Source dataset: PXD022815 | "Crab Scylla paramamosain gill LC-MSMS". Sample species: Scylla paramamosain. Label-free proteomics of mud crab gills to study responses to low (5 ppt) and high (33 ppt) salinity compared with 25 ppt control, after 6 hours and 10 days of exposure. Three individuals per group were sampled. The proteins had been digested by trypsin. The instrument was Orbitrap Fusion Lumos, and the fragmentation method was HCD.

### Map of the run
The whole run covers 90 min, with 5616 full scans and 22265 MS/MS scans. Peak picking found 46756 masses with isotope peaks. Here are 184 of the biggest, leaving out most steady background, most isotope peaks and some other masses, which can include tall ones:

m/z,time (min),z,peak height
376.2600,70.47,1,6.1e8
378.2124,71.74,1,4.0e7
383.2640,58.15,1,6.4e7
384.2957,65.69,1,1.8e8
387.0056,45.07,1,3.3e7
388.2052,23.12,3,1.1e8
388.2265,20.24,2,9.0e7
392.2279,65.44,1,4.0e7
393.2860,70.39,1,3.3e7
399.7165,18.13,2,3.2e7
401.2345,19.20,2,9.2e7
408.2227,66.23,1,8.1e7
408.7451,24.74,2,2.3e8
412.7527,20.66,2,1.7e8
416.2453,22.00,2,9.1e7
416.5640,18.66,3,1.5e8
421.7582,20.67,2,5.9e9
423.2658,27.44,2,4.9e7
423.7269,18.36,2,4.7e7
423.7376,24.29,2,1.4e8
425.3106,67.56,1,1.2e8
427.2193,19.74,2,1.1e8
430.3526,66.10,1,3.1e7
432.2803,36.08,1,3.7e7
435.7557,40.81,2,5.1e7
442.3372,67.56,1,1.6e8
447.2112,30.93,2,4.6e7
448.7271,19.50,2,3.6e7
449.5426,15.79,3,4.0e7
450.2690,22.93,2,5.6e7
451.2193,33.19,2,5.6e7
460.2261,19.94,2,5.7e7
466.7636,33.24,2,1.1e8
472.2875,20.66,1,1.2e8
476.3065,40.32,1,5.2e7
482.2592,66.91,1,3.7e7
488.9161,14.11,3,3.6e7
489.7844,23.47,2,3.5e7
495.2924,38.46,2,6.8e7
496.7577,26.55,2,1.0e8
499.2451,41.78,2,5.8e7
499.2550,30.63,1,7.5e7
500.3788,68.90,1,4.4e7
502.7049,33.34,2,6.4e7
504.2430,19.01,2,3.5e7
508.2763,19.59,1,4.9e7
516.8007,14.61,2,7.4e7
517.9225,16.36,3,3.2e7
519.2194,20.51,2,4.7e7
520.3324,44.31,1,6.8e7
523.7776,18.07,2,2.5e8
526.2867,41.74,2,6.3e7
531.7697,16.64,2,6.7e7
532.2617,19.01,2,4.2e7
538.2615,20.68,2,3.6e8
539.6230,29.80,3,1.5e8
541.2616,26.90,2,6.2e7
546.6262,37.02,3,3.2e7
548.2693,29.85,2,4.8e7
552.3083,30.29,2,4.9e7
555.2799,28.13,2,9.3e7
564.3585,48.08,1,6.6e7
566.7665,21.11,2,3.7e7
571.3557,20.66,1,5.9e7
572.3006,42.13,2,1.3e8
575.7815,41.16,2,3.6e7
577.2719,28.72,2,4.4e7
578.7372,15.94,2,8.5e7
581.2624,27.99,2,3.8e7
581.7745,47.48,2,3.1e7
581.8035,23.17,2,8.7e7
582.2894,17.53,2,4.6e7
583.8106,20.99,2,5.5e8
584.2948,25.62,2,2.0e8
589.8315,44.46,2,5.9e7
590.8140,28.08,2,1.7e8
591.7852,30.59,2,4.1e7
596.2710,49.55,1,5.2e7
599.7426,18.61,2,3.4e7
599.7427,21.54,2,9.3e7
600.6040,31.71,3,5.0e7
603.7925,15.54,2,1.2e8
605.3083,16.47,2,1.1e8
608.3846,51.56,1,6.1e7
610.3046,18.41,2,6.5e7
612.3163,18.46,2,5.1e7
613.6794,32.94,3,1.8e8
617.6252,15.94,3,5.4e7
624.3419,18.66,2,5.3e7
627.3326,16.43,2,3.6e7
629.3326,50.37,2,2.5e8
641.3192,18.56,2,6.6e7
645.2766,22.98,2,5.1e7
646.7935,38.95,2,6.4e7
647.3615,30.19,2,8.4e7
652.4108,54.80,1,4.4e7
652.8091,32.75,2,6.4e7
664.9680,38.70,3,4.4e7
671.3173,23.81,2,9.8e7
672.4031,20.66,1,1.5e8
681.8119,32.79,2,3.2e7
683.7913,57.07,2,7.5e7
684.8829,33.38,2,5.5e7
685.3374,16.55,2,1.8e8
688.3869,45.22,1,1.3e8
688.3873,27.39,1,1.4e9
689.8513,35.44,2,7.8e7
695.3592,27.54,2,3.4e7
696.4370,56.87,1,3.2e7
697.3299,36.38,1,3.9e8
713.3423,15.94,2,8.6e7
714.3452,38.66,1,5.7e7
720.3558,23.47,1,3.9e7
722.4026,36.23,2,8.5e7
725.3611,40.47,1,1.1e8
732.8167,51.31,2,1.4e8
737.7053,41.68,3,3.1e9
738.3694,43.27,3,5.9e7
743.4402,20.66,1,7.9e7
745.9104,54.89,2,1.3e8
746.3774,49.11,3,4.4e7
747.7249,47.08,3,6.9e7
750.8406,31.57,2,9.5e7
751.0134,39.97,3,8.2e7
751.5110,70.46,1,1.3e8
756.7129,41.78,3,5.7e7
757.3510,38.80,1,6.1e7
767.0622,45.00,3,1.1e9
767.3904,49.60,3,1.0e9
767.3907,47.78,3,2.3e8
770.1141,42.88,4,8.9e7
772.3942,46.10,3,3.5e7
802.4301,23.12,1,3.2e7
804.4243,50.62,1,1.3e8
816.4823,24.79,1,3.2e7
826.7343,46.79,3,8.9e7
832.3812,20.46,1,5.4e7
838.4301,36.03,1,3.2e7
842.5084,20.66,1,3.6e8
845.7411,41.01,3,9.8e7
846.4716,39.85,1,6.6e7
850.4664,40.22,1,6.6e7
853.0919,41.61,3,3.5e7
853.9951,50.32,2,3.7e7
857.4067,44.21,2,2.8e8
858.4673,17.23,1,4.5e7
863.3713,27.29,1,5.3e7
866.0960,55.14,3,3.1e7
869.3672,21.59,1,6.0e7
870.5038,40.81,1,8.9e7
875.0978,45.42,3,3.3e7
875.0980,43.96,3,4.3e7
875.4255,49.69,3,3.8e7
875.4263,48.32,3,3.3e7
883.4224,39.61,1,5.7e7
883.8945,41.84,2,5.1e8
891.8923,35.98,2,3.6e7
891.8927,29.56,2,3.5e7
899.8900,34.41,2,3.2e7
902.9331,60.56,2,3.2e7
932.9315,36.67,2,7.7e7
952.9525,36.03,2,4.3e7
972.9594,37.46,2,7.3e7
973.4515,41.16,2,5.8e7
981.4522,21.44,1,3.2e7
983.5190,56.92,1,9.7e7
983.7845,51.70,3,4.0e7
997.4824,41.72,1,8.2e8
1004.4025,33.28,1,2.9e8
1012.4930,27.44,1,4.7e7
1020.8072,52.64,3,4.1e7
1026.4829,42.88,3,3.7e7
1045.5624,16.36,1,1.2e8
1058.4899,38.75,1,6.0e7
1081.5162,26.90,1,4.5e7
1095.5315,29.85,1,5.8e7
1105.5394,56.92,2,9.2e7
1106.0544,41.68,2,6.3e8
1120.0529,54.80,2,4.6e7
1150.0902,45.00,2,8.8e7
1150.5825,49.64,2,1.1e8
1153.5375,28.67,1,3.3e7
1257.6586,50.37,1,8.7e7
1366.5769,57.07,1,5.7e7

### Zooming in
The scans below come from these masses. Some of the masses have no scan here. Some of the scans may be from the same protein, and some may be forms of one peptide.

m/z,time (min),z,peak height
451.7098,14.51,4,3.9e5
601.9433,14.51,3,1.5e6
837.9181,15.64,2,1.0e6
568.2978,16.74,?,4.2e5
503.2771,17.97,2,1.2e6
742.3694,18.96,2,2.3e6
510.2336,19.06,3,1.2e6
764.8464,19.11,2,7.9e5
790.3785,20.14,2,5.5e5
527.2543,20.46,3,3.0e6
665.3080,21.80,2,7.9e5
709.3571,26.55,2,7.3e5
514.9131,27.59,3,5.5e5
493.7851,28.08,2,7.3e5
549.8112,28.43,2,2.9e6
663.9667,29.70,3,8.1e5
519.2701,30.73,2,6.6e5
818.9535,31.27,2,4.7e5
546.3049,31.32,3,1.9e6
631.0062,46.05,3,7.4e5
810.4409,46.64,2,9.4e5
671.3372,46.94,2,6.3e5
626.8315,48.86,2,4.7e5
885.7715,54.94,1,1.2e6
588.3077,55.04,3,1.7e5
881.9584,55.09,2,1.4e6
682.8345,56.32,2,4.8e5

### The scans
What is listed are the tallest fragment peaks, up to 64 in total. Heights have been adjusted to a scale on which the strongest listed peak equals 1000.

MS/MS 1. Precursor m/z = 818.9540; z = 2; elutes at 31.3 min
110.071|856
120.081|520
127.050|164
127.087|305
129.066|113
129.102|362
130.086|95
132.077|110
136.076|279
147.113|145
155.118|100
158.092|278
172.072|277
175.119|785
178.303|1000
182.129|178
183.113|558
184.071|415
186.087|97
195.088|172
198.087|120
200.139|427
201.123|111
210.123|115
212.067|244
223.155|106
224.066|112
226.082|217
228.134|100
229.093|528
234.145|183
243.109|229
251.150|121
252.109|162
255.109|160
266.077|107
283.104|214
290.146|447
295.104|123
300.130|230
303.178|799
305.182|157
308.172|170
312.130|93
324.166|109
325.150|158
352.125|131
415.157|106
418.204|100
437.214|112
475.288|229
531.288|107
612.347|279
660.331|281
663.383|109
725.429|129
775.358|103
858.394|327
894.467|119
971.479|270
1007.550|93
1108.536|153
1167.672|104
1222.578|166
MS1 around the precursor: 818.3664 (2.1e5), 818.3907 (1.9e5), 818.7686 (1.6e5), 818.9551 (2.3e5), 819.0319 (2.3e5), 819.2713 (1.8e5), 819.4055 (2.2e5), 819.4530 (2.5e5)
Annotation:
147.113	y1+
234.145	y2+
305.182	y3+
475.288	y5+
612.347	y6+
725.429	y7+
1167.672	y11+
228.134	b2+
129.102	y1-H2O+
130.086	y1-NH3+
210.123	b2-H2O+
324.166	b3-H2O+
325.150	b3-NH3+
894.467	b8-H2O+
1007.550	b9-H2O+
200.139	a2+
308.172	int(LHG)
437.214	int(ELHG)
110.071	Imm-H
Likeliest peptide: QVNQSLLELHGIASK
Estimated probability: 0.99
Lower-ranked matches: -
From: Ferritin (O3P69_013628, A0AAW0SP44)

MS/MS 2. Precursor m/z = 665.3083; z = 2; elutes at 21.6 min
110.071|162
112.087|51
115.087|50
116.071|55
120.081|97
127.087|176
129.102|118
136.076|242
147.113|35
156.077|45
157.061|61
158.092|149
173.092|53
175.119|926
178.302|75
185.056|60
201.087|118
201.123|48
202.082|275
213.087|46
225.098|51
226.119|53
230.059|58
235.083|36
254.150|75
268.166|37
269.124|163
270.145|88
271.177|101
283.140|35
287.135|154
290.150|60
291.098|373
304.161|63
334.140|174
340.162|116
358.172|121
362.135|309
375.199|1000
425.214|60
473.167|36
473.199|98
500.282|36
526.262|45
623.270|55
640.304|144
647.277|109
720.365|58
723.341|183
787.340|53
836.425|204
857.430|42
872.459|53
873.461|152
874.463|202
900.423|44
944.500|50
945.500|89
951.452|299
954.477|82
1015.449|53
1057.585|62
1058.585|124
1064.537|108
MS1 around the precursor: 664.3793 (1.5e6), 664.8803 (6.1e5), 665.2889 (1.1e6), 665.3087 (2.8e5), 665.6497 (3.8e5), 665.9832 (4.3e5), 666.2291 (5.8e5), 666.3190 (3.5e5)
Annotation:
175.119	y1+
425.214	y3+
526.262	y4+
640.304	y5+
787.340	y6+
900.423	y7+
1015.449	y8+
202.082	b2+
158.092	y1-NH3+
723.341	y6-CH4SO+
836.425	y7-CH4SO+
951.452	y8-CH4SO+
1064.537	y9-CH4SO+
185.056	b2-NH3+
112.087	Imm-R-NH3
136.076	Imm-Y
Likeliest peptide: SNLDLM(+15.99)NTSYR
Estimated probability: 0.99
Lower-ranked matches: -
From: 2-oxo-4-hydroxy-4-carboxy-5-ureidoimidazoline decarboxylase (O3P69_011517, A0AAW0T759)

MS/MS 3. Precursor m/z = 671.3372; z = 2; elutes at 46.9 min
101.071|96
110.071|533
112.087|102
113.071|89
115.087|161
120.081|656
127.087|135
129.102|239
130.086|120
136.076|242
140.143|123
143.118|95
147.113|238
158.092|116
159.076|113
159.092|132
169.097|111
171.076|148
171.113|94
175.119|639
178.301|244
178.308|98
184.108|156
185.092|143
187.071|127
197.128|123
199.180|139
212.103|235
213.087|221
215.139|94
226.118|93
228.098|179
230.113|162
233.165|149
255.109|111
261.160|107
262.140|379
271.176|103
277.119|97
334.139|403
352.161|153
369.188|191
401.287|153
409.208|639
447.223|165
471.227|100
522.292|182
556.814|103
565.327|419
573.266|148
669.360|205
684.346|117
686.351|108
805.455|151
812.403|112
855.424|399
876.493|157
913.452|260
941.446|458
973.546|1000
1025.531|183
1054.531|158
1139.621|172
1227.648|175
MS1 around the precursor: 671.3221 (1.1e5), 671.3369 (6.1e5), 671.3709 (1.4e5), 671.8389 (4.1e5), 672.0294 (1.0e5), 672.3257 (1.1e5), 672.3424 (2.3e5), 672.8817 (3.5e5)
Annotation:
147.113	y1+
262.140	y2+
409.208	y3+
522.292	y4+
669.360	y5+
855.424	y7+
1025.531	y9+
230.113	b3+
129.102	y1-H2O+
130.086	y1-NH3+
212.103	b3-H2O+
101.071	a2+
334.139	int(GEF)
447.223	int(LGEF)
120.081	Imm-F
Likeliest peptide: AGTSGLGEFIFDK
Estimated probability: 0.99
Lower-ranked matches: -
From: Ferritin (O3P69_013628, A0AAW0SP44)

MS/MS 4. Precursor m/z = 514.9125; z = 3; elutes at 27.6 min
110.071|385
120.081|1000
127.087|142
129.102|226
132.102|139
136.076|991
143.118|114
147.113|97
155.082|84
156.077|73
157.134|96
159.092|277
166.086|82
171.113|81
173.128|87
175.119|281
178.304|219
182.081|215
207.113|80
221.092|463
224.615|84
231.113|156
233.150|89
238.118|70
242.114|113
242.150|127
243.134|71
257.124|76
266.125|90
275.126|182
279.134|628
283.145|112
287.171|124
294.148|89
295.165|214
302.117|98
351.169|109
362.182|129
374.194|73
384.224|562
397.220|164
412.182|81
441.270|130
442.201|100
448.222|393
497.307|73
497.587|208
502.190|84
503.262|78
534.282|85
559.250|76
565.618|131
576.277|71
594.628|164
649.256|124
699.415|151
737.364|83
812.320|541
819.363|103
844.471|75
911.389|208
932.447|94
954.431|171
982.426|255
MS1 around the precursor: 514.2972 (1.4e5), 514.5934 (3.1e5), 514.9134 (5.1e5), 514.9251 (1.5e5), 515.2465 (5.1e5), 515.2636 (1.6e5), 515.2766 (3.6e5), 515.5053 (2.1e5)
Annotation:
147.113	y1+
294.148	y2+
351.169	y3+
448.222	y4+
224.615	y4++
812.320	b6+
911.389	b7+
982.426	b8+
129.102	y1-H2O+
287.171	y3-CH4SO+
384.224	y4-CH4SO+
497.307	y5-CH4SO+
283.145	a2+
954.431	a8+
302.117	int(PGM(+15.99))
502.190	int(DRDD)
120.081	Imm-F
136.076	Imm-Y
Likeliest peptide: YFDRDDVALPGM(+15.99)K
Estimated probability: 0.99
Lower-ranked matches: -
From: Ferritin (O3P69_013628, A0AAW0SP44)

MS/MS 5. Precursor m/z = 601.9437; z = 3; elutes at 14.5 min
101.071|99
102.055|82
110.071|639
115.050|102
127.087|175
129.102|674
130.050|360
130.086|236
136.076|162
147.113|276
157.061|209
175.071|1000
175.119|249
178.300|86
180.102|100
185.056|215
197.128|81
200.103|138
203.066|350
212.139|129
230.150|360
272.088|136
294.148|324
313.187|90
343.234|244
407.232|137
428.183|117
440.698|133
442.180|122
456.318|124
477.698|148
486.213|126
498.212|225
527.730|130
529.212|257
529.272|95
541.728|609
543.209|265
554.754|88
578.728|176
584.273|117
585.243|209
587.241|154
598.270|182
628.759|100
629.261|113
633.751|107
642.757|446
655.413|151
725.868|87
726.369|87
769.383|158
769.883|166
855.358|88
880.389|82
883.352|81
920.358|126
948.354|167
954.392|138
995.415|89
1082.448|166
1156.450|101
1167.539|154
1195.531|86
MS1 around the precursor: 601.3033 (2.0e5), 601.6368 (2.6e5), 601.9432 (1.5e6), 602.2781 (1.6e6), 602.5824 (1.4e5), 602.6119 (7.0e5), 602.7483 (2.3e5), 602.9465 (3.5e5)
Annotation:
147.113	y1+
294.148	y2+
407.232	y3+
203.066	b2+
948.354	b8+
543.209	b9++
1156.450	b10+
578.728	b10++
642.757	b11++
129.102	y1-H2O+
130.086	y1-NH3+
230.150	y2-CH4SO+
343.234	y3-CH4SO+
456.318	y4-CH4SO+
655.413	y6-CH4SO+
185.056	b2-H2O+
272.088	b3-H2O+
633.751	b11-H2O++
175.071	a2+
920.358	a8+
313.187	int(AQI)
101.071	Imm-Q
102.055	Imm-E
110.071	Imm-H
Likeliest peptide: DSSDEEREHAQILM(+15.99)K
Estimated probability: 0.99
Lower-ranked matches: -
From: Ferritin (O3P69_013628, A0AAW0SP44)

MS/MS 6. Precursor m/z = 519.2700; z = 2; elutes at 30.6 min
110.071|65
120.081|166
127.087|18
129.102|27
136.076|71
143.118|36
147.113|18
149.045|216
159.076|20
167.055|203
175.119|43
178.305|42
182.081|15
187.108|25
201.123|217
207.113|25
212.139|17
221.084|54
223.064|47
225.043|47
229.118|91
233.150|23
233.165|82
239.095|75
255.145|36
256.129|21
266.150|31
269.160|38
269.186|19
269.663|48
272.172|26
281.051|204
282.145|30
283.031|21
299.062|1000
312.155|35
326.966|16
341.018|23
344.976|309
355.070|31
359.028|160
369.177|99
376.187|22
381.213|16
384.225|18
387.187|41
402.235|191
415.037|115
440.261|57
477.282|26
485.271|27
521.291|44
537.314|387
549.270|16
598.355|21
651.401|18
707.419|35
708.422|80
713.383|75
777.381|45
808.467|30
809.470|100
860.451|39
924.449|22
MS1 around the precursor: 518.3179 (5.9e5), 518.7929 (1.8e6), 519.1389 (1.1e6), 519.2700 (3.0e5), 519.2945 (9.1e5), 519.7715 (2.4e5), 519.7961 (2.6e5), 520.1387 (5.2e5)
Annotation:
147.113	y1+
402.235	y4+
549.270	y5+
777.381	y7+
924.449	y8+
376.187	b3+
129.102	y1-H2O+
384.225	y4-H2O+
485.271	y5-CH4SO+
598.355	y6-CH4SO+
713.383	y7-CH4SO+
860.451	y8-CH4SO+
233.165	a2+
120.081	Imm-F
Likeliest peptide: LFDIM(+15.99)PGTK
Estimated probability: 0.90
Lower-ranked matches: -
From: MICOS complex subunit MIC13 (O3P69_016338, A0AAW0TFM3)

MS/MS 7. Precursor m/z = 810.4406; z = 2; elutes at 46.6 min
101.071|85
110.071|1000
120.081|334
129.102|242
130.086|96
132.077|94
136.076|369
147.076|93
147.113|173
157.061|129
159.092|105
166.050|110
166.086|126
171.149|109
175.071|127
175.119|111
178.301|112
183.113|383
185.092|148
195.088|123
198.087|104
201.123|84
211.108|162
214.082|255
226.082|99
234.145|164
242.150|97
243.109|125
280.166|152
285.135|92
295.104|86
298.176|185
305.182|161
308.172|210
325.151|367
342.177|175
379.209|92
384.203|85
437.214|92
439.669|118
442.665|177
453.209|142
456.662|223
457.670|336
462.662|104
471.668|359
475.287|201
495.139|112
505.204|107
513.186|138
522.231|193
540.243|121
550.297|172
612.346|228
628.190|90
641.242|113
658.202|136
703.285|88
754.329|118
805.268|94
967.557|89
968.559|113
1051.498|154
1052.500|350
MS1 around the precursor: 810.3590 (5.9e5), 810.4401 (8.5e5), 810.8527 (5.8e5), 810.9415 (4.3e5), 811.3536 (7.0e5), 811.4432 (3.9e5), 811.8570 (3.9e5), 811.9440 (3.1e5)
Compared with scan 1, this peptide measures about 17.03 Da lighter. Shared peaks include scan 1's y1+, y2+, y3+, y5+ and y6+. Shifted by that mass: scan 1's b2+ to 211.108.
Annotation:
147.113	y1+
234.145	y2+
305.182	y3+
475.287	y5+
612.346	y6+
967.557	y9+
211.108	b2+
325.151	b3+
453.209	b4+
540.243	b5+
129.102	y1-H2O+
130.086	y1-NH3+
522.231	b5-H2O+
183.113	a2+
242.150	int(GIA)
308.172	int(LHG)
342.177	int(VNQ)
379.209	int(HGIA)
437.214	int(ELHG)
101.071	Imm-Q
110.071	Imm-H
Likeliest peptide: (-17.03)-QVNQSLLELHGIASK
Estimated probability: 0.99
Lower-ranked matches: -
From: Ferritin (O3P69_013628, A0AAW0SP44)

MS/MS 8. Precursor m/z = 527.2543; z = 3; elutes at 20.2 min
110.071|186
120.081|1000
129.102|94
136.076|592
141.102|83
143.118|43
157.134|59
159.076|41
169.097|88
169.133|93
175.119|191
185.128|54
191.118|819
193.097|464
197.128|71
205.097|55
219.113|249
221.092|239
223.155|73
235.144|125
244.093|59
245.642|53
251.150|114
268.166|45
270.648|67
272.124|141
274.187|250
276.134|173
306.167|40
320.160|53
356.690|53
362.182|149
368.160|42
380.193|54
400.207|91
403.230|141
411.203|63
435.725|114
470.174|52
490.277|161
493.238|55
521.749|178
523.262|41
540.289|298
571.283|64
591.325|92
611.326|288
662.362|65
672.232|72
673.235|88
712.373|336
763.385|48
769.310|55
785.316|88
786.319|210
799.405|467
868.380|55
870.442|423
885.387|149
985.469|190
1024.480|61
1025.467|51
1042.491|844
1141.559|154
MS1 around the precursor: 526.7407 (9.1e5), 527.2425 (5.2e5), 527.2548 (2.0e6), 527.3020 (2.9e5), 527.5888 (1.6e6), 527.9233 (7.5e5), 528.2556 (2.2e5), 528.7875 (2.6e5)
Annotation:
175.119	y1+
274.187	y2+
403.230	y3+
540.289	y4+
270.648	y4++
611.326	y5+
306.167	y5++
712.373	y6+
356.690	y6++
799.405	y7+
400.207	y7++
870.442	y8+
435.725	y8++
985.469	y9+
493.238	y9++
1042.491	y10+
521.749	y10++
1141.559	y11+
571.283	y11++
219.113	b2+
276.134	b3+
868.380	b9+
523.262	y4-NH3+
1024.480	y10-H2O+
1025.467	y10-NH3+
191.118	a2+
159.076	int(AS)
193.097	int(GY-CO)
205.097	int(FG)
221.092	int(GY)
244.093	int(GDA)
272.124	int(VGD)
320.160	int(GYV)
368.160	int(FGY)
110.071	Imm-H
120.081	Imm-F
136.076	Imm-Y
Likeliest peptide: AFGYVGDASTAHEVR
Estimated probability: 0.99
Lower-ranked matches: -
From: separase (O3P69_008877, A0AAW0TS28)

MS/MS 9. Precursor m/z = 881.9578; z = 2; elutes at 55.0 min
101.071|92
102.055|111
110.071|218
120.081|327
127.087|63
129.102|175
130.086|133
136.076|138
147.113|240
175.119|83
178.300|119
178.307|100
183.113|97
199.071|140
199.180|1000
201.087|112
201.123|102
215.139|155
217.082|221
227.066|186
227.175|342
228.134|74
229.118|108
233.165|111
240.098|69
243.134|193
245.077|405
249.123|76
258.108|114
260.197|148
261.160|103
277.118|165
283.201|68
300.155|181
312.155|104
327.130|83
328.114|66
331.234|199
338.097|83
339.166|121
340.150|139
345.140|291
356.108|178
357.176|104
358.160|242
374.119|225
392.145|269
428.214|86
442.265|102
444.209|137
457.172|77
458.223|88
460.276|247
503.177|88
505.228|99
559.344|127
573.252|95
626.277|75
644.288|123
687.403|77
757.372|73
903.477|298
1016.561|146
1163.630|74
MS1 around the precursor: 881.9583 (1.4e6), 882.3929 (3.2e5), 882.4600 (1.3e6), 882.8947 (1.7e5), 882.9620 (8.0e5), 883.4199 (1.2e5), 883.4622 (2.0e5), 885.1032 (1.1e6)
Annotation:
147.113	y1+
260.197	y2+
331.234	y3+
460.276	y4+
559.344	y5+
687.403	y6+
903.477	y8+
1016.561	y9+
1163.630	y10+
227.175	b2+
129.102	y1-H2O+
130.086	y1-NH3+
442.265	y4-H2O+
199.180	a2+
300.155	int(VEA)
327.130	int(SEQ-H2O)
339.166	int(EQV-H2O)
340.150	int(LED-H2O)
345.140	int(SEQ)
356.108	int(EDE-H2O)
357.176	int(EQV)
358.160	int(LED)
374.119	int(EDE)
392.145	int(DEF)
428.214	int(QVEA)
444.209	int(SEQV)
458.223	int(LSEQ)
505.228	int(DEFL)
101.071	Imm-Q
102.055	Imm-E
120.081	Imm-F
Likeliest peptide: LLEDEFLSEQVEAIK
Estimated probability: 0.99
Lower-ranked matches: -
From: Ferritin (O3P69_013628, A0AAW0SP44)

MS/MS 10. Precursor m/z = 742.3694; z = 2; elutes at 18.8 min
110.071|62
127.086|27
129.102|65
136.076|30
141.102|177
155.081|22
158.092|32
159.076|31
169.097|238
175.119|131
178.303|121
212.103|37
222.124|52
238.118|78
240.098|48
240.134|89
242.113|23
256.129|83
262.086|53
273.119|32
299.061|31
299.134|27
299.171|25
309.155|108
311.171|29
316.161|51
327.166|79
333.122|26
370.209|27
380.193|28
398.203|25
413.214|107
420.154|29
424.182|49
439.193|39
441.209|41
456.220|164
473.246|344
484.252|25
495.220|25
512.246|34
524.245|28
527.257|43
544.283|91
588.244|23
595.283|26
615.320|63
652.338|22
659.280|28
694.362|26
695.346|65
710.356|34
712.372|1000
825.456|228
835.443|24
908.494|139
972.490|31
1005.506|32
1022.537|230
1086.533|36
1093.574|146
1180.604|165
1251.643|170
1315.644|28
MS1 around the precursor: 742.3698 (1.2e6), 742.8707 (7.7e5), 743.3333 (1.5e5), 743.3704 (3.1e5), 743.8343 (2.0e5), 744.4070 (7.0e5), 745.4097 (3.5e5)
Annotation:
175.119	y1+
473.246	y5+
544.283	y6+
615.320	y7+
712.372	y8+
825.456	y9+
972.490	y10+
1086.533	y11+
1315.644	y14+
169.097	b2+
240.134	b3+
327.166	b4+
398.203	b5+
512.246	b6+
659.280	b7+
158.092	y1-NH3+
456.220	y5-NH3+
527.257	y6-NH3+
694.362	y8-H2O+
695.346	y8-NH3+
908.494	y10-CH4SO+
1022.537	y11-CH4SO+
1093.574	y12-CH4SO+
1180.604	y13-CH4SO+
1251.643	y14-CH4SO+
222.124	b3-H2O+
309.155	b4-H2O+
380.193	b5-H2O+
495.220	b6-NH3+
595.283	b7-CH4SO+
141.102	a2+
299.171	a4+
370.209	a5+
484.252	a6+
127.086	int(PG-CO)
155.081	int(PG)
159.076	int(AS)
238.118	int(PAS-H2O)
242.113	int(PGS)
256.129	int(PAS)
262.086	int(NM(+15.99))
273.119	int(SAN)
299.134	int(PGSG)
333.122	int(ANM(+15.99))
420.154	int(SANM(+15.99))
441.209	int(PASAN)
588.244	int(PASANM(+15.99))
Likeliest peptide: APASANM(+15.99)LPAAPGSGR
Estimated probability: 0.99
Lower-ranked matches: -
From: separase (O3P69_008877, A0AAW0TS28)

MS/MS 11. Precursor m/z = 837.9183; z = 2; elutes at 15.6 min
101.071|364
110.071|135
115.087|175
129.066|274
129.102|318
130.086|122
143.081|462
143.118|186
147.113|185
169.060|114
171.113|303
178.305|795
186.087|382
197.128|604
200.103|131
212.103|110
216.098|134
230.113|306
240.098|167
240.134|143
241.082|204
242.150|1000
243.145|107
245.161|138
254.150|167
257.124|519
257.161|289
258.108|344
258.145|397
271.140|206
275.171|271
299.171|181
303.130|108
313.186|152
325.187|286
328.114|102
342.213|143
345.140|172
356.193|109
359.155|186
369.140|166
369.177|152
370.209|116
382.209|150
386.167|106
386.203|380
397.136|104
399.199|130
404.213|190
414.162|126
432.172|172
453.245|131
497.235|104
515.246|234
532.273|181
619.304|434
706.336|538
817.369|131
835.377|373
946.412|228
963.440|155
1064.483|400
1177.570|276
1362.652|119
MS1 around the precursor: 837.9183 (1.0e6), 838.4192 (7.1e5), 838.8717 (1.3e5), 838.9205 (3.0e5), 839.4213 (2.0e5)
Annotation:
147.113	y1+
275.171	y2+
404.213	y3+
532.273	y4+
619.304	y5+
706.336	y6+
835.377	y7+
963.440	y8+
1064.483	y9+
1177.570	y10+
1362.652	y12+
143.081	b2+
242.150	b3+
313.186	b4+
370.209	b5+
129.102	y1-H2O+
130.086	y1-NH3+
257.161	y2-H2O+
258.145	y2-NH3+
386.203	y3-H2O+
515.246	y4-NH3+
817.369	y7-H2O+
946.412	y8-NH3+
115.087	a2+
342.213	a5+
129.066	int(AG)
143.118	int(AV-CO)
171.113	int(AV)
186.087	int(GQ)
212.103	int(TQ-H2O)
216.098	int(SQ)
230.113	int(TQ)
240.098	int(QE-H2O)
257.124	int(AGQ)
258.108	int(QE)
299.171	int(GQL)
303.130	int(SSQ)
345.140	int(QES)
356.193	int(VAGQ)
359.155	int(TQE)
386.167	int(QEQ)
432.172	int(QESS)
101.071	Imm-Q
Likeliest peptide: AAVAGQLTQESSQEQK
Estimated probability: 0.99
Lower-ranked matches: -
From: 2-oxo-4-hydroxy-4-carboxy-5-ureidoimidazoline decarboxylase (O3P69_011517, A0AAW0T759)

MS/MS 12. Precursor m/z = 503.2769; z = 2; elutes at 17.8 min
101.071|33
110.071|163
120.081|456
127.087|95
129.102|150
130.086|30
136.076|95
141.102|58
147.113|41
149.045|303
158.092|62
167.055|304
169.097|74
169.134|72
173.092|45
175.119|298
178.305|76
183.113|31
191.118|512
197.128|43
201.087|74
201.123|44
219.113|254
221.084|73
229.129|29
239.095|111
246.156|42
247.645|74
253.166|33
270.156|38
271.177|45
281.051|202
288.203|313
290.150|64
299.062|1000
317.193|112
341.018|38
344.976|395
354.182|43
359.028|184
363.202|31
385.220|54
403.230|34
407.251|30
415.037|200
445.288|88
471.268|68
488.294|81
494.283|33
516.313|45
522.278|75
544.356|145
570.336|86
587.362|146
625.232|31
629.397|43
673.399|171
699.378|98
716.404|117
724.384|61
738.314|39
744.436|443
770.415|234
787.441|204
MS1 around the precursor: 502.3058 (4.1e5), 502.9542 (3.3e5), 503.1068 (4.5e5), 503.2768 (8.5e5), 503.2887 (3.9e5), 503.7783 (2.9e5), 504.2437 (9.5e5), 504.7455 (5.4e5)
Annotation:
175.119	y1+
246.156	y2+
317.193	y3+
488.294	y4+
587.362	y5+
716.404	y6+
787.441	y7+
219.113	b2+
290.150	b3+
158.092	y1-NH3+
229.129	y2-NH3+
471.268	y4-NH3+
570.336	y5-NH3+
699.378	y6-NH3+
770.415	y7-NH3+
385.220	y7-H2O++
191.118	a2+
120.081	Imm-F
Likeliest peptide: AFAEVK(+43.01)AAR
Estimated probability: 0.90
Lower-ranked matches: -
From: separase (O3P69_008877, A0AAW0TS28)

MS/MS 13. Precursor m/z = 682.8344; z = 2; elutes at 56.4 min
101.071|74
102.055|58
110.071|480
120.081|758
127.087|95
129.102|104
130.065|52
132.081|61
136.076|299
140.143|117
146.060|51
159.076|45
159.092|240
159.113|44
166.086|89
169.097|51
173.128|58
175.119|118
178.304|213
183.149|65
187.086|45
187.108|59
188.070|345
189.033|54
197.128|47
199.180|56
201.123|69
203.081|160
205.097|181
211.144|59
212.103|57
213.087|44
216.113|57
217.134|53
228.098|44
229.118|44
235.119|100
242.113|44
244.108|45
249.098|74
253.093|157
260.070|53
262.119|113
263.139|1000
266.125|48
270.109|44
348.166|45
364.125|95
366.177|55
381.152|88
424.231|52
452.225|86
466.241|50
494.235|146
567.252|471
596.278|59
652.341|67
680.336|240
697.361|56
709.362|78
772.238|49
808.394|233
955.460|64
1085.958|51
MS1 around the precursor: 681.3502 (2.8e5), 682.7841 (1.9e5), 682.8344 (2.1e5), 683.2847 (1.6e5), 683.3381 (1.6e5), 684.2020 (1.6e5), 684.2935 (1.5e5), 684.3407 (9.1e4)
Annotation:
166.086	y1+
263.139	y2+
187.108	b2+
452.225	b4+
567.252	b5+
680.336	b6+
808.394	b7+
955.460	b8+
169.097	b2-H2O+
159.113	a2+
424.231	a4+
652.341	a6+
201.123	int(DI-CO)
229.118	int(DI)
253.093	int(HD)
266.125	int(QH)
366.177	int(HDI)
381.152	int(QHD)
494.235	int(QHDI)
101.071	Imm-Q
110.071	Imm-H
120.081	Imm-F
Likeliest peptide: SVQHDIQFFPF
Estimated probability: 0.99
Lower-ranked matches: -
From: Uncharacterized protein (O3P69_017992, A0AAW0TKQ4)

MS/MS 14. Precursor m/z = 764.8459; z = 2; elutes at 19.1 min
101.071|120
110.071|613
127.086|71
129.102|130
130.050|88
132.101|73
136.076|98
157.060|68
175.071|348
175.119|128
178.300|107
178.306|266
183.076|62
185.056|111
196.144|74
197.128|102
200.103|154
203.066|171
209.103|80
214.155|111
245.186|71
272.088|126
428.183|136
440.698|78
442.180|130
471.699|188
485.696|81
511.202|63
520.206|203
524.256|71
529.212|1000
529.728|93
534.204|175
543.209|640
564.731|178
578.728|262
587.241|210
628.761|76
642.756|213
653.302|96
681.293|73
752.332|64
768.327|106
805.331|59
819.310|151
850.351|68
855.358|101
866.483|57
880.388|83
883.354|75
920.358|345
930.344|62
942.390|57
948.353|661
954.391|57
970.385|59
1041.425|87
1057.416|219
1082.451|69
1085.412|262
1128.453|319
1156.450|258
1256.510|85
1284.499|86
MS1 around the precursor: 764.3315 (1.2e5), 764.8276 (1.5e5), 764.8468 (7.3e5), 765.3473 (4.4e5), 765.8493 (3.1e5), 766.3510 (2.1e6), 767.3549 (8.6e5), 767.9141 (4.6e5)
Compared with scan 5, the neutral mass is about 275.13 Da lighter. The peaks in common include scan 5's b2+, b8+, b9++, b10+, b10++ and b11++. Shifted by that mass: scan 5's y3+ to 132.101 (y1+ here).
Annotation:
132.101	y1+
245.186	y2+
866.483	y7+
203.066	b2+
819.310	b7+
948.353	b8+
1085.412	b9+
543.209	b9++
1156.450	b10+
578.728	b10++
1284.499	b11+
642.756	b11++
185.056	b2-H2O+
272.088	b3-H2O+
930.344	b8-H2O+
534.204	b9-H2O++
175.071	a2+
920.358	a8+
1057.416	a9+
1128.453	a10+
1256.510	a11+
200.103	int(AQ)
209.103	int(HA)
101.071	Imm-Q
110.071	Imm-H
Likeliest peptide: DSSDEEREHAQIL
Estimated probability: 0.99
Lower-ranked matches: -
From: Ferritin (O3P69_013628, A0AAW0SP44)

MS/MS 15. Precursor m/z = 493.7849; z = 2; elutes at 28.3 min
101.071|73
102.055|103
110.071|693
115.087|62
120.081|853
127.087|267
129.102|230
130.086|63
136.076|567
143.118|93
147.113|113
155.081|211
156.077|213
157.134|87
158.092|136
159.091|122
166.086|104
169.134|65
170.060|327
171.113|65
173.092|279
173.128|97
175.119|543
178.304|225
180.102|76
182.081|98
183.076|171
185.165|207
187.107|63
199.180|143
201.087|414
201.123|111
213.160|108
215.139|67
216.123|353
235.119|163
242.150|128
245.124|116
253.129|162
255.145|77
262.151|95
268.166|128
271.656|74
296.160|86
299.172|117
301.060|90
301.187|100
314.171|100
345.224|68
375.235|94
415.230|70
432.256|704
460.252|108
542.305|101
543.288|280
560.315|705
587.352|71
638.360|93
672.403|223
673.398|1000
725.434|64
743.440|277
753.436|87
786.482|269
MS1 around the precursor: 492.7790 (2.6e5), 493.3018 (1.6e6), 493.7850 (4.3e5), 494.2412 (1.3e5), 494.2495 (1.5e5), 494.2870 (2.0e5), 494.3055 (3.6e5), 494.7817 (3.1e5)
Annotation:
175.119	y1+
262.151	y2+
375.235	y3+
432.256	y4+
560.315	y5+
673.398	y6+
786.482	y7+
201.087	b2+
314.171	b3+
158.092	y1-NH3+
245.124	y2-NH3+
415.230	y4-NH3+
542.305	y5-H2O+
543.288	y5-NH3+
271.656	y5-H2O++
183.076	b2-H2O+
296.160	b3-H2O+
102.055	a1+
173.092	a2+
143.118	int(GL-CO)
171.113	int(GL)
173.128	int(LS-CO)
201.123	int(LS)
242.150	int(LQ)
299.172	int(LQG)
101.071	Imm-Q
Likeliest peptide: EAILQGLSR
Estimated probability: 0.99
Lower-ranked matches: -
From: 2-oxo-4-hydroxy-4-carboxy-5-ureidoimidazoline decarboxylase (O3P69_011517, A0AAW0T759)

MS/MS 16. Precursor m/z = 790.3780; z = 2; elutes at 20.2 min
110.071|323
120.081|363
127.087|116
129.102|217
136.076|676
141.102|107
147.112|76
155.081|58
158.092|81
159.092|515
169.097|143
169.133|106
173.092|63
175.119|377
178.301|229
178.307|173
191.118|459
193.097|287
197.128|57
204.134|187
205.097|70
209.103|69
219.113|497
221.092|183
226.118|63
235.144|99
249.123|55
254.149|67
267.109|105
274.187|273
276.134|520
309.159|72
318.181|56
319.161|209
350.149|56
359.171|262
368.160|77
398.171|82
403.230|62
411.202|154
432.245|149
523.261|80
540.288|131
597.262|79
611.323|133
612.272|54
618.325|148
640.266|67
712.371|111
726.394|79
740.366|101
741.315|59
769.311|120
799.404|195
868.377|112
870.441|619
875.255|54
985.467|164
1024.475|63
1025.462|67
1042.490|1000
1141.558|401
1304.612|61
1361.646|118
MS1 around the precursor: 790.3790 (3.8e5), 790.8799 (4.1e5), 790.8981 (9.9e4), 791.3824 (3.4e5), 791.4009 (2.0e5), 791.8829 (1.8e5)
The same neutral mass as scan 8, in a different charge state and at about the same time. Recurring here: that scan's y4+, y5+, y6+, y7+, y8+, y9+, y10+ and y11+.
Annotation:
175.119	y1+
274.187	y2+
403.230	y3+
540.288	y4+
611.323	y5+
712.371	y6+
799.404	y7+
870.441	y8+
985.467	y9+
1042.490	y10+
1141.558	y11+
1304.612	y12+
1361.646	y13+
219.113	b2+
276.134	b3+
868.377	b9+
158.092	y1-NH3+
523.261	y4-NH3+
1024.475	y10-H2O+
1025.462	y10-NH3+
191.118	a2+
155.081	int(TA-H2O)
173.092	int(TA)
193.097	int(GY-CO)
205.097	int(FG)
209.103	int(AH)
221.092	int(GY)
267.109	int(HE)
368.160	int(FGY)
110.071	Imm-H
120.081	Imm-F
136.076	Imm-Y
Likeliest peptide: AFGYVGDASTAHEVR
Estimated probability: 0.99
Lower-ranked matches: -
From: separase (O3P69_008877, A0AAW0TS28)

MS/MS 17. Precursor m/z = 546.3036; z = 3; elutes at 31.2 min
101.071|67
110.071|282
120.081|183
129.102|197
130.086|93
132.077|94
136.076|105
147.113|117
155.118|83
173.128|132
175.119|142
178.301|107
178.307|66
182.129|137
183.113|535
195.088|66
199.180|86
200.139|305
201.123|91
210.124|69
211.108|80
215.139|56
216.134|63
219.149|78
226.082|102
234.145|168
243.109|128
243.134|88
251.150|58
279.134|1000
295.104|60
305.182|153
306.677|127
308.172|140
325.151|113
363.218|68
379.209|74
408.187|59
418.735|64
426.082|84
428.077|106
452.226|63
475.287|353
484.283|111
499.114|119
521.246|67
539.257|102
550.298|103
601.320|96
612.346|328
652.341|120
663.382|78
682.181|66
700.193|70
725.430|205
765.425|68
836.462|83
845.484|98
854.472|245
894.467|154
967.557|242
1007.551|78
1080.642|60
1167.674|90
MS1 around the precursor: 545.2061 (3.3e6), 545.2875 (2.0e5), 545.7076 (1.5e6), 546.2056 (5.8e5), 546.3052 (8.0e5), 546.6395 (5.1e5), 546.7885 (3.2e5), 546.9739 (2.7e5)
The same neutral mass as scan 1, in a different charge state and at about the same time. The peaks in common include scan 1's y1+, y2+, y3+, y5+, y6+, y7+ and y11+.
Annotation:
147.113	y1+
234.145	y2+
305.182	y3+
475.287	y5+
612.346	y6+
306.677	y6++
725.430	y7+
363.218	y7++
854.472	y8+
967.557	y9+
484.283	y9++
1080.642	y10+
1167.674	y11+
129.102	y1-H2O+
130.086	y1-NH3+
216.134	y2-H2O+
201.123	y4-NH3++
836.462	y8-H2O+
418.735	y8-H2O++
210.124	b2-H2O+
211.108	b2-NH3+
325.151	b3-NH3+
452.226	b4-H2O+
539.257	b5-H2O+
652.341	b6-H2O+
765.425	b7-H2O+
894.467	b8-H2O+
1007.551	b9-H2O+
601.320	b11-H2O++
101.071	a1+
200.139	a2+
195.088	int(HG)
215.139	int(LE-CO)
243.109	int(NQ)
243.134	int(LE)
251.150	int(LH)
308.172	int(LHG)
379.209	int(HGIA)
110.071	Imm-H
Likeliest peptide: QVNQSLLELHGIASK
Estimated probability: 0.99
Lower-ranked matches: -
From: Ferritin (O3P69_013628, A0AAW0SP44)

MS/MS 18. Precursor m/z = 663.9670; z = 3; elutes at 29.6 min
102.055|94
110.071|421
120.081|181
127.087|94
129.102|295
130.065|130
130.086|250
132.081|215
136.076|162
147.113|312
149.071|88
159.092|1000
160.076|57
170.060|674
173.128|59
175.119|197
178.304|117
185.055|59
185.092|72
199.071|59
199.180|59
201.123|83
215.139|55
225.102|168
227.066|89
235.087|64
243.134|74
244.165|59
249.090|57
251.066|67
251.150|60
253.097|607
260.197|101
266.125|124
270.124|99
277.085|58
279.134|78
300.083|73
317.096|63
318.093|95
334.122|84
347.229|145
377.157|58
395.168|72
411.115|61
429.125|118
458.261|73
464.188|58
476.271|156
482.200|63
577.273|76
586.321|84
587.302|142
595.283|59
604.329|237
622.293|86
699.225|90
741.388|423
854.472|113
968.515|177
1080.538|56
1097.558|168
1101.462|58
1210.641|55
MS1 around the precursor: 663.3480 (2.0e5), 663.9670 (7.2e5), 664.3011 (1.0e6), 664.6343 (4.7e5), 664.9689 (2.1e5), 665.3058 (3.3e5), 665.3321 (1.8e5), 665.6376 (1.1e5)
Annotation:
147.113	y1+
260.197	y2+
347.229	y3+
476.271	y4+
604.329	y5+
741.388	y6+
854.472	y7+
968.515	y8+
1097.558	y9+
1210.641	y10+
334.122	b2+
129.102	y1-H2O+
130.086	y1-NH3+
458.261	y4-H2O+
586.321	y5-H2O+
587.302	y5-NH3+
1080.538	y9-NH3+
270.124	b2-CH4SO+
173.128	int(SL-CO)
201.123	int(SL)
215.139	int(LE-CO)
243.134	int(LE)
249.090	int(M(+15.99)E-CO)
251.150	int(LH)
266.125	int(HQ)
277.085	int(M(+15.99)E)
300.083	int(DSD-H2O)
318.093	int(DSD)
377.157	int(HQE-H2O)
395.168	int(HQE)
482.200	int(HQES)
102.055	Imm-E
110.071	Imm-H
159.092	Imm-W
Likeliest peptide: WM(+15.99)EDSDLENLHQESLK
Estimated probability: 0.99
Lower-ranked matches: -
From: legumain (O3P69_015146, A0AAW0T2Z2)

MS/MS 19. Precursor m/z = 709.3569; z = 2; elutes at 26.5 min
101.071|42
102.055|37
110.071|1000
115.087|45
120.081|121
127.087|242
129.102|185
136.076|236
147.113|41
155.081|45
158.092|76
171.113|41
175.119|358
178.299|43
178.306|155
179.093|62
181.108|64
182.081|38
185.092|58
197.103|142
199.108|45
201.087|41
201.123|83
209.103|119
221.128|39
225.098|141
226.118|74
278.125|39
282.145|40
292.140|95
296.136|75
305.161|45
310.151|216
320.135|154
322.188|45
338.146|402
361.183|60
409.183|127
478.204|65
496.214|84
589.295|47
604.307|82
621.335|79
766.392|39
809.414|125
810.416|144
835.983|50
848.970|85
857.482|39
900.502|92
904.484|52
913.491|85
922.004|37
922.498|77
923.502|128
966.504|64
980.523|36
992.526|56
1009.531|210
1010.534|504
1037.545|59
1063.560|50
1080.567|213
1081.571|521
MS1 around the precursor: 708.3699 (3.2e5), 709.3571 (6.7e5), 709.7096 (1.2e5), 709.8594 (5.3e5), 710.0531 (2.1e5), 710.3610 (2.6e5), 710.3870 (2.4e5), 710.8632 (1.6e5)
Annotation:
175.119	y1+
322.188	y2+
621.335	y5+
809.414	y7+
922.498	y8+
1009.531	y9+
1080.567	y10+
201.087	b2+
338.146	b3+
409.183	b4+
496.214	b5+
158.092	y1-NH3+
305.161	y2-NH3+
604.307	y5-NH3+
904.484	y8-H2O+
320.135	b3-H2O+
478.204	b5-H2O+
310.151	a3+
171.113	int(PT-CO)
181.108	int(HA-CO)
185.092	int(SP)
197.103	int(SH-CO)
199.108	int(PT)
201.123	int(SL)
209.103	int(HA)
225.098	int(SH)
278.125	int(SHA-H2O)
296.136	int(SHA)
110.071	Imm-H
120.081	Imm-F
Likeliest peptide: (+42.01)-ASHASLTSPTTFR
Estimated probability: 0.99
Lower-ranked matches: -
From: 2-oxo-4-hydroxy-4-carboxy-5-ureidoimidazoline decarboxylase (O3P69_011517, A0AAW0T759)

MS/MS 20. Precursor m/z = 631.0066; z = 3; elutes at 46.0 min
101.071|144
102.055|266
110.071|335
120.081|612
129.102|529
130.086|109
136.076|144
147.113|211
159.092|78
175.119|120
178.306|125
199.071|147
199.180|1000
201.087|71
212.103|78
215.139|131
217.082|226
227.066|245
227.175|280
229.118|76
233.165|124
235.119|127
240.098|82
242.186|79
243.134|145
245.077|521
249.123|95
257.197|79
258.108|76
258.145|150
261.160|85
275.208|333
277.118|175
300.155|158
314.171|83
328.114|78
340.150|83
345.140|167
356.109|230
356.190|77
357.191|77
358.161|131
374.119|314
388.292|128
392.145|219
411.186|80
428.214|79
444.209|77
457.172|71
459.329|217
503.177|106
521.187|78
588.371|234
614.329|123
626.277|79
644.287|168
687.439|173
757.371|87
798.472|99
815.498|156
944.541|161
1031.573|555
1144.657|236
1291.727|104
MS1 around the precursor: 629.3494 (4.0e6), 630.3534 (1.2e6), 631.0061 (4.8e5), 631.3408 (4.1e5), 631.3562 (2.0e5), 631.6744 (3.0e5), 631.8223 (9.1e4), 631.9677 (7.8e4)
Against scan 9, the neutral mass is about 128.10 Da heavier. Recurring here: that scan's b2+ and y1+. Shifted by that mass: scan 9's y2+ to 388.292 (y3+ here), y3+ to 459.329 (y4+ here), y4+ to 588.371 (y5+ here), y5+ to 687.439 (y6+ here), y6+ to 815.498 (y7+ here).
Annotation:
147.113	y1+
275.208	y2+
388.292	y3+
459.329	y4+
588.371	y5+
687.439	y6+
815.498	y7+
944.541	y8+
1031.573	y9+
1144.657	y10+
1291.727	y11+
227.175	b2+
129.102	y1-H2O+
130.086	y1-NH3+
257.197	y2-H2O+
798.472	y7-NH3+
199.180	a2+
300.155	int(VEA)
314.171	int(EAI)
340.150	int(LED-H2O)
345.140	int(SEQ)
356.109	int(EDE-H2O)
358.161	int(LED)
374.119	int(EDE)
392.145	int(DEF)
428.214	int(QVEA)
444.209	int(SEQV)
521.187	int(EDEF)
101.071	Imm-Q
102.055	Imm-E
120.081	Imm-F
Likeliest peptide: LLEDEFLSEQVEAIKK
Estimated probability: 0.99
Lower-ranked matches: -
From: Ferritin (O3P69_013628, A0AAW0SP44)

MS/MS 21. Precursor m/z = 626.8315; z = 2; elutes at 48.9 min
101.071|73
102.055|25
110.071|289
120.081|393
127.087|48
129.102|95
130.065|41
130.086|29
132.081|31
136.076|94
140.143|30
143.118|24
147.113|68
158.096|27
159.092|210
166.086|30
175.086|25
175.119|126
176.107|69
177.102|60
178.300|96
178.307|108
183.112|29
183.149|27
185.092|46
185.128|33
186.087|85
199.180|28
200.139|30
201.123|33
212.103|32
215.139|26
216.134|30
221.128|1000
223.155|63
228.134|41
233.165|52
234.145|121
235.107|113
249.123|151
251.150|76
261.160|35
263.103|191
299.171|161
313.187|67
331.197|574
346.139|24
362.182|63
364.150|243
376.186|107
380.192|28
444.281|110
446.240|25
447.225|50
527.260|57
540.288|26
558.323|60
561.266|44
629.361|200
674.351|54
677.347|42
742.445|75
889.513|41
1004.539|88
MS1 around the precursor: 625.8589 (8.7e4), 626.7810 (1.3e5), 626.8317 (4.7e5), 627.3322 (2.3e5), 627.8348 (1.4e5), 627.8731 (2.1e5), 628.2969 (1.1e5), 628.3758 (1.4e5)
Annotation:
147.113	y1+
234.145	y2+
331.197	y3+
444.281	y4+
558.323	y5+
629.361	y6+
742.445	y7+
889.513	y8+
1004.539	y9+
249.123	b2+
364.150	b3+
129.102	y1-H2O+
130.086	y1-NH3+
216.134	y2-H2O+
313.187	y3-H2O+
346.139	b3-H2O+
221.128	a2+
185.092	int(PS)
185.128	int(IA)
186.087	int(AN)
200.139	int(NL-CO)
228.134	int(NL)
233.165	int(FI-CO)
235.107	int(FD-CO)
261.160	int(FI)
263.103	int(FD)
299.171	int(IAN)
376.186	int(DFI)
446.240	int(FIAN)
447.225	int(DFIA)
120.081	Imm-F
Likeliest peptide: TFDFIANLPSK
Estimated probability: 0.99
Lower-ranked matches: -
From: MICOS complex subunit MIC13 (O3P69_016338, A0AAW0TFM3)

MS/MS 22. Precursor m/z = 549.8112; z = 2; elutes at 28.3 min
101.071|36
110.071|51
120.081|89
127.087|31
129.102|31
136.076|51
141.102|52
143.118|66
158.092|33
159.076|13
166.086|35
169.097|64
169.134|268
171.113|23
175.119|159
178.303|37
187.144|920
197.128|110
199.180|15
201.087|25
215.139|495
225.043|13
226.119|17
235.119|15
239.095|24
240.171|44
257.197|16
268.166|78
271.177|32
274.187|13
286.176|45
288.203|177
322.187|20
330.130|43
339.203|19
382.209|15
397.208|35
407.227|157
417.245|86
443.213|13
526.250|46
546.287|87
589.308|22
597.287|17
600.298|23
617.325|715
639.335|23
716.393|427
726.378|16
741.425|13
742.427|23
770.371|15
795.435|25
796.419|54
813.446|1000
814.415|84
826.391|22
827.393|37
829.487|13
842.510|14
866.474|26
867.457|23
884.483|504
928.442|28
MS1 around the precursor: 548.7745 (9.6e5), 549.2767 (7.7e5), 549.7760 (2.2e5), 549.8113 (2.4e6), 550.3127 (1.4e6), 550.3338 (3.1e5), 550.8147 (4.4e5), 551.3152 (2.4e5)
Annotation:
175.119	y1+
288.203	y2+
417.245	y3+
546.287	y4+
617.325	y5+
716.393	y6+
813.446	y7+
407.227	y7++
884.483	y8+
215.139	b2+
286.176	b3+
158.092	y1-NH3+
271.177	y2-NH3+
600.298	y5-NH3+
795.435	y7-H2O+
796.419	y7-NH3+
866.474	y8-H2O+
867.457	y8-NH3+
197.128	b2-H2O+
268.166	b3-H2O+
187.144	a2+
141.102	int(AP-CO)
143.118	int(VA-CO)
169.097	int(AP)
171.113	int(VA)
201.087	int(AE)
330.130	int(AEE)
339.203	int(APVA)
397.208	int(PVAE)
443.213	int(AEEL)
526.250	int(PVAEE)
639.335	int(PVAEEL)
Likeliest peptide: TLAPVAEELR
Estimated probability: 0.99
Lower-ranked matches: -
From: Phosphoglycerate kinase (O3P69_008036, A0AAW0T060)

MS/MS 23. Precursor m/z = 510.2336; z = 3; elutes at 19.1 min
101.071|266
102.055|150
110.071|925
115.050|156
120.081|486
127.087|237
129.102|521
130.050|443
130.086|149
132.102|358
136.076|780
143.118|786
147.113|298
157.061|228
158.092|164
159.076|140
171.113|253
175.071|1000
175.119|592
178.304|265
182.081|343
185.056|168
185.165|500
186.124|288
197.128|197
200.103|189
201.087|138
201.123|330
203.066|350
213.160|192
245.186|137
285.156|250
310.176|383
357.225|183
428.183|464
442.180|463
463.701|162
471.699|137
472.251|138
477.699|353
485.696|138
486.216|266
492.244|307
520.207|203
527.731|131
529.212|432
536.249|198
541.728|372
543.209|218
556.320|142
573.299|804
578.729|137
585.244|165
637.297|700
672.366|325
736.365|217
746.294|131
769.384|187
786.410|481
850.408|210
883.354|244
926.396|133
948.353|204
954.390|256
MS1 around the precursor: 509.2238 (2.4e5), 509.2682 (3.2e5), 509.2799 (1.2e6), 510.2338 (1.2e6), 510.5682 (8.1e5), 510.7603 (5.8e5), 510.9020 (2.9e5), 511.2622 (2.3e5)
Same neutral mass as scan 14, in a different charge state and at about the same time. Recurring here: that scan's b2+, b8+, b9++, b10++, y1+ and y2+.
Annotation:
132.102	y1+
245.186	y2+
203.066	b2+
948.353	b8+
543.209	b9++
578.729	b10++
185.056	b2-H2O+
175.071	a2+
101.071	Imm-Q
102.055	Imm-E
110.071	Imm-H
Likeliest peptide: DSSDEEREHAQIL
Estimated probability: 0.85
Lower-ranked matches: -
From: Ferritin (O3P69_013628, A0AAW0SP44)

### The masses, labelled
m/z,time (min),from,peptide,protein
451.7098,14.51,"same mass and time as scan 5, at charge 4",DSSDEEREHAQILM(+15.99)K,Ferritin (A0AAW0SP44)
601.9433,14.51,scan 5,DSSDEEREHAQILM(+15.99)K,Ferritin (A0AAW0SP44)
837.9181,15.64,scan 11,AAVAGQLTQESSQEQK,2-oxo-4-hydroxy-4-carboxy-5-ureidoimidazoline decarboxylase (A0AAW0T759)
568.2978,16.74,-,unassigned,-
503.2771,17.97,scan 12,AFAEVK(+43.01)AAR,separase (A0AAW0TS28)
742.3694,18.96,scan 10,APASANM(+15.99)LPAAPGSGR,separase (A0AAW0TS28)
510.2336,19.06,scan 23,DSSDEEREHAQIL,Ferritin (A0AAW0SP44)
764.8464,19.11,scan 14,DSSDEEREHAQIL,Ferritin (A0AAW0SP44)
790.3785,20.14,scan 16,AFGYVGDASTAHEVR,separase (A0AAW0TS28)
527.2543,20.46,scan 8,AFGYVGDASTAHEVR,separase (A0AAW0TS28)
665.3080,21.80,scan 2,SNLDLM(+15.99)NTSYR,2-oxo-4-hydroxy-4-carboxy-5-ureidoimidazoline decarboxylase (A0AAW0T759)
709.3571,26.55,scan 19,(+42.01)-ASHASLTSPTTFR,2-oxo-4-hydroxy-4-carboxy-5-ureidoimidazoline decarboxylase (A0AAW0T759)
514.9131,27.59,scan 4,YFDRDDVALPGM(+15.99)K,Ferritin (A0AAW0SP44)
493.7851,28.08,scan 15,EAILQGLSR,2-oxo-4-hydroxy-4-carboxy-5-ureidoimidazoline decarboxylase (A0AAW0T759)
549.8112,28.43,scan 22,TLAPVAEELR,Phosphoglycerate kinase (A0AAW0T060)
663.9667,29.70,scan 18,WM(+15.99)EDSDLENLHQESLK,legumain (A0AAW0T2Z2)
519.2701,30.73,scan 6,LFDIM(+15.99)PGTK,MICOS complex subunit MIC13 (A0AAW0TFM3)
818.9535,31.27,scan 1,QVNQSLLELHGIASK,Ferritin (A0AAW0SP44)
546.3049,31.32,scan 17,QVNQSLLELHGIASK,Ferritin (A0AAW0SP44)
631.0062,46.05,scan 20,LLEDEFLSEQVEAIKK,Ferritin (A0AAW0SP44)
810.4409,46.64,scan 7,(-17.03)-QVNQSLLELHGIASK,Ferritin (A0AAW0SP44)
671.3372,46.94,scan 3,AGTSGLGEFIFDK,Ferritin (A0AAW0SP44)
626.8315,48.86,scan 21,TFDFIANLPSK,MICOS complex subunit MIC13 (A0AAW0TFM3)
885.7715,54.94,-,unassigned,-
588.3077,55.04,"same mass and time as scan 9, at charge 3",LLEDEFLSEQVEAIK,Ferritin (A0AAW0SP44)
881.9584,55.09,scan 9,LLEDEFLSEQVEAIK,Ferritin (A0AAW0SP44)
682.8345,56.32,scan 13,SVQHDIQFFPF,Uncharacterized protein (A0AAW0TKQ4)

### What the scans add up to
- Scans 1, 3, 4, 5, 7, 9, 14, 17, 20 and 23: 7 peptides of Ferritin (O3P69_013628, A0AAW0SP44). These scans cover residues 37-49, 54-68, 106-120, 129-144 and 155-167 of its 170 residues.
- Scans 2, 11, 15 and 19: 4 peptides of 2-oxo-4-hydroxy-4-carboxy-5-ureidoimidazoline decarboxylase (O3P69_011517, A0AAW0T759). These scans cover residues 2-14, 86-101, 114-124 and 141-149 of its 186 residues.
- Scans 6 and 21: 2 peptides of MICOS complex subunit MIC13 (O3P69_016338, A0AAW0TFM3). These scans cover residues 43-51 and 81-91 of its 150 residues.
- Scans 8, 10, 12 and 16: 3 peptides of separase (O3P69_008877, A0AAW0TS28). These scans cover residues 45-60, 87-101 and 173-181 of its 750 residues.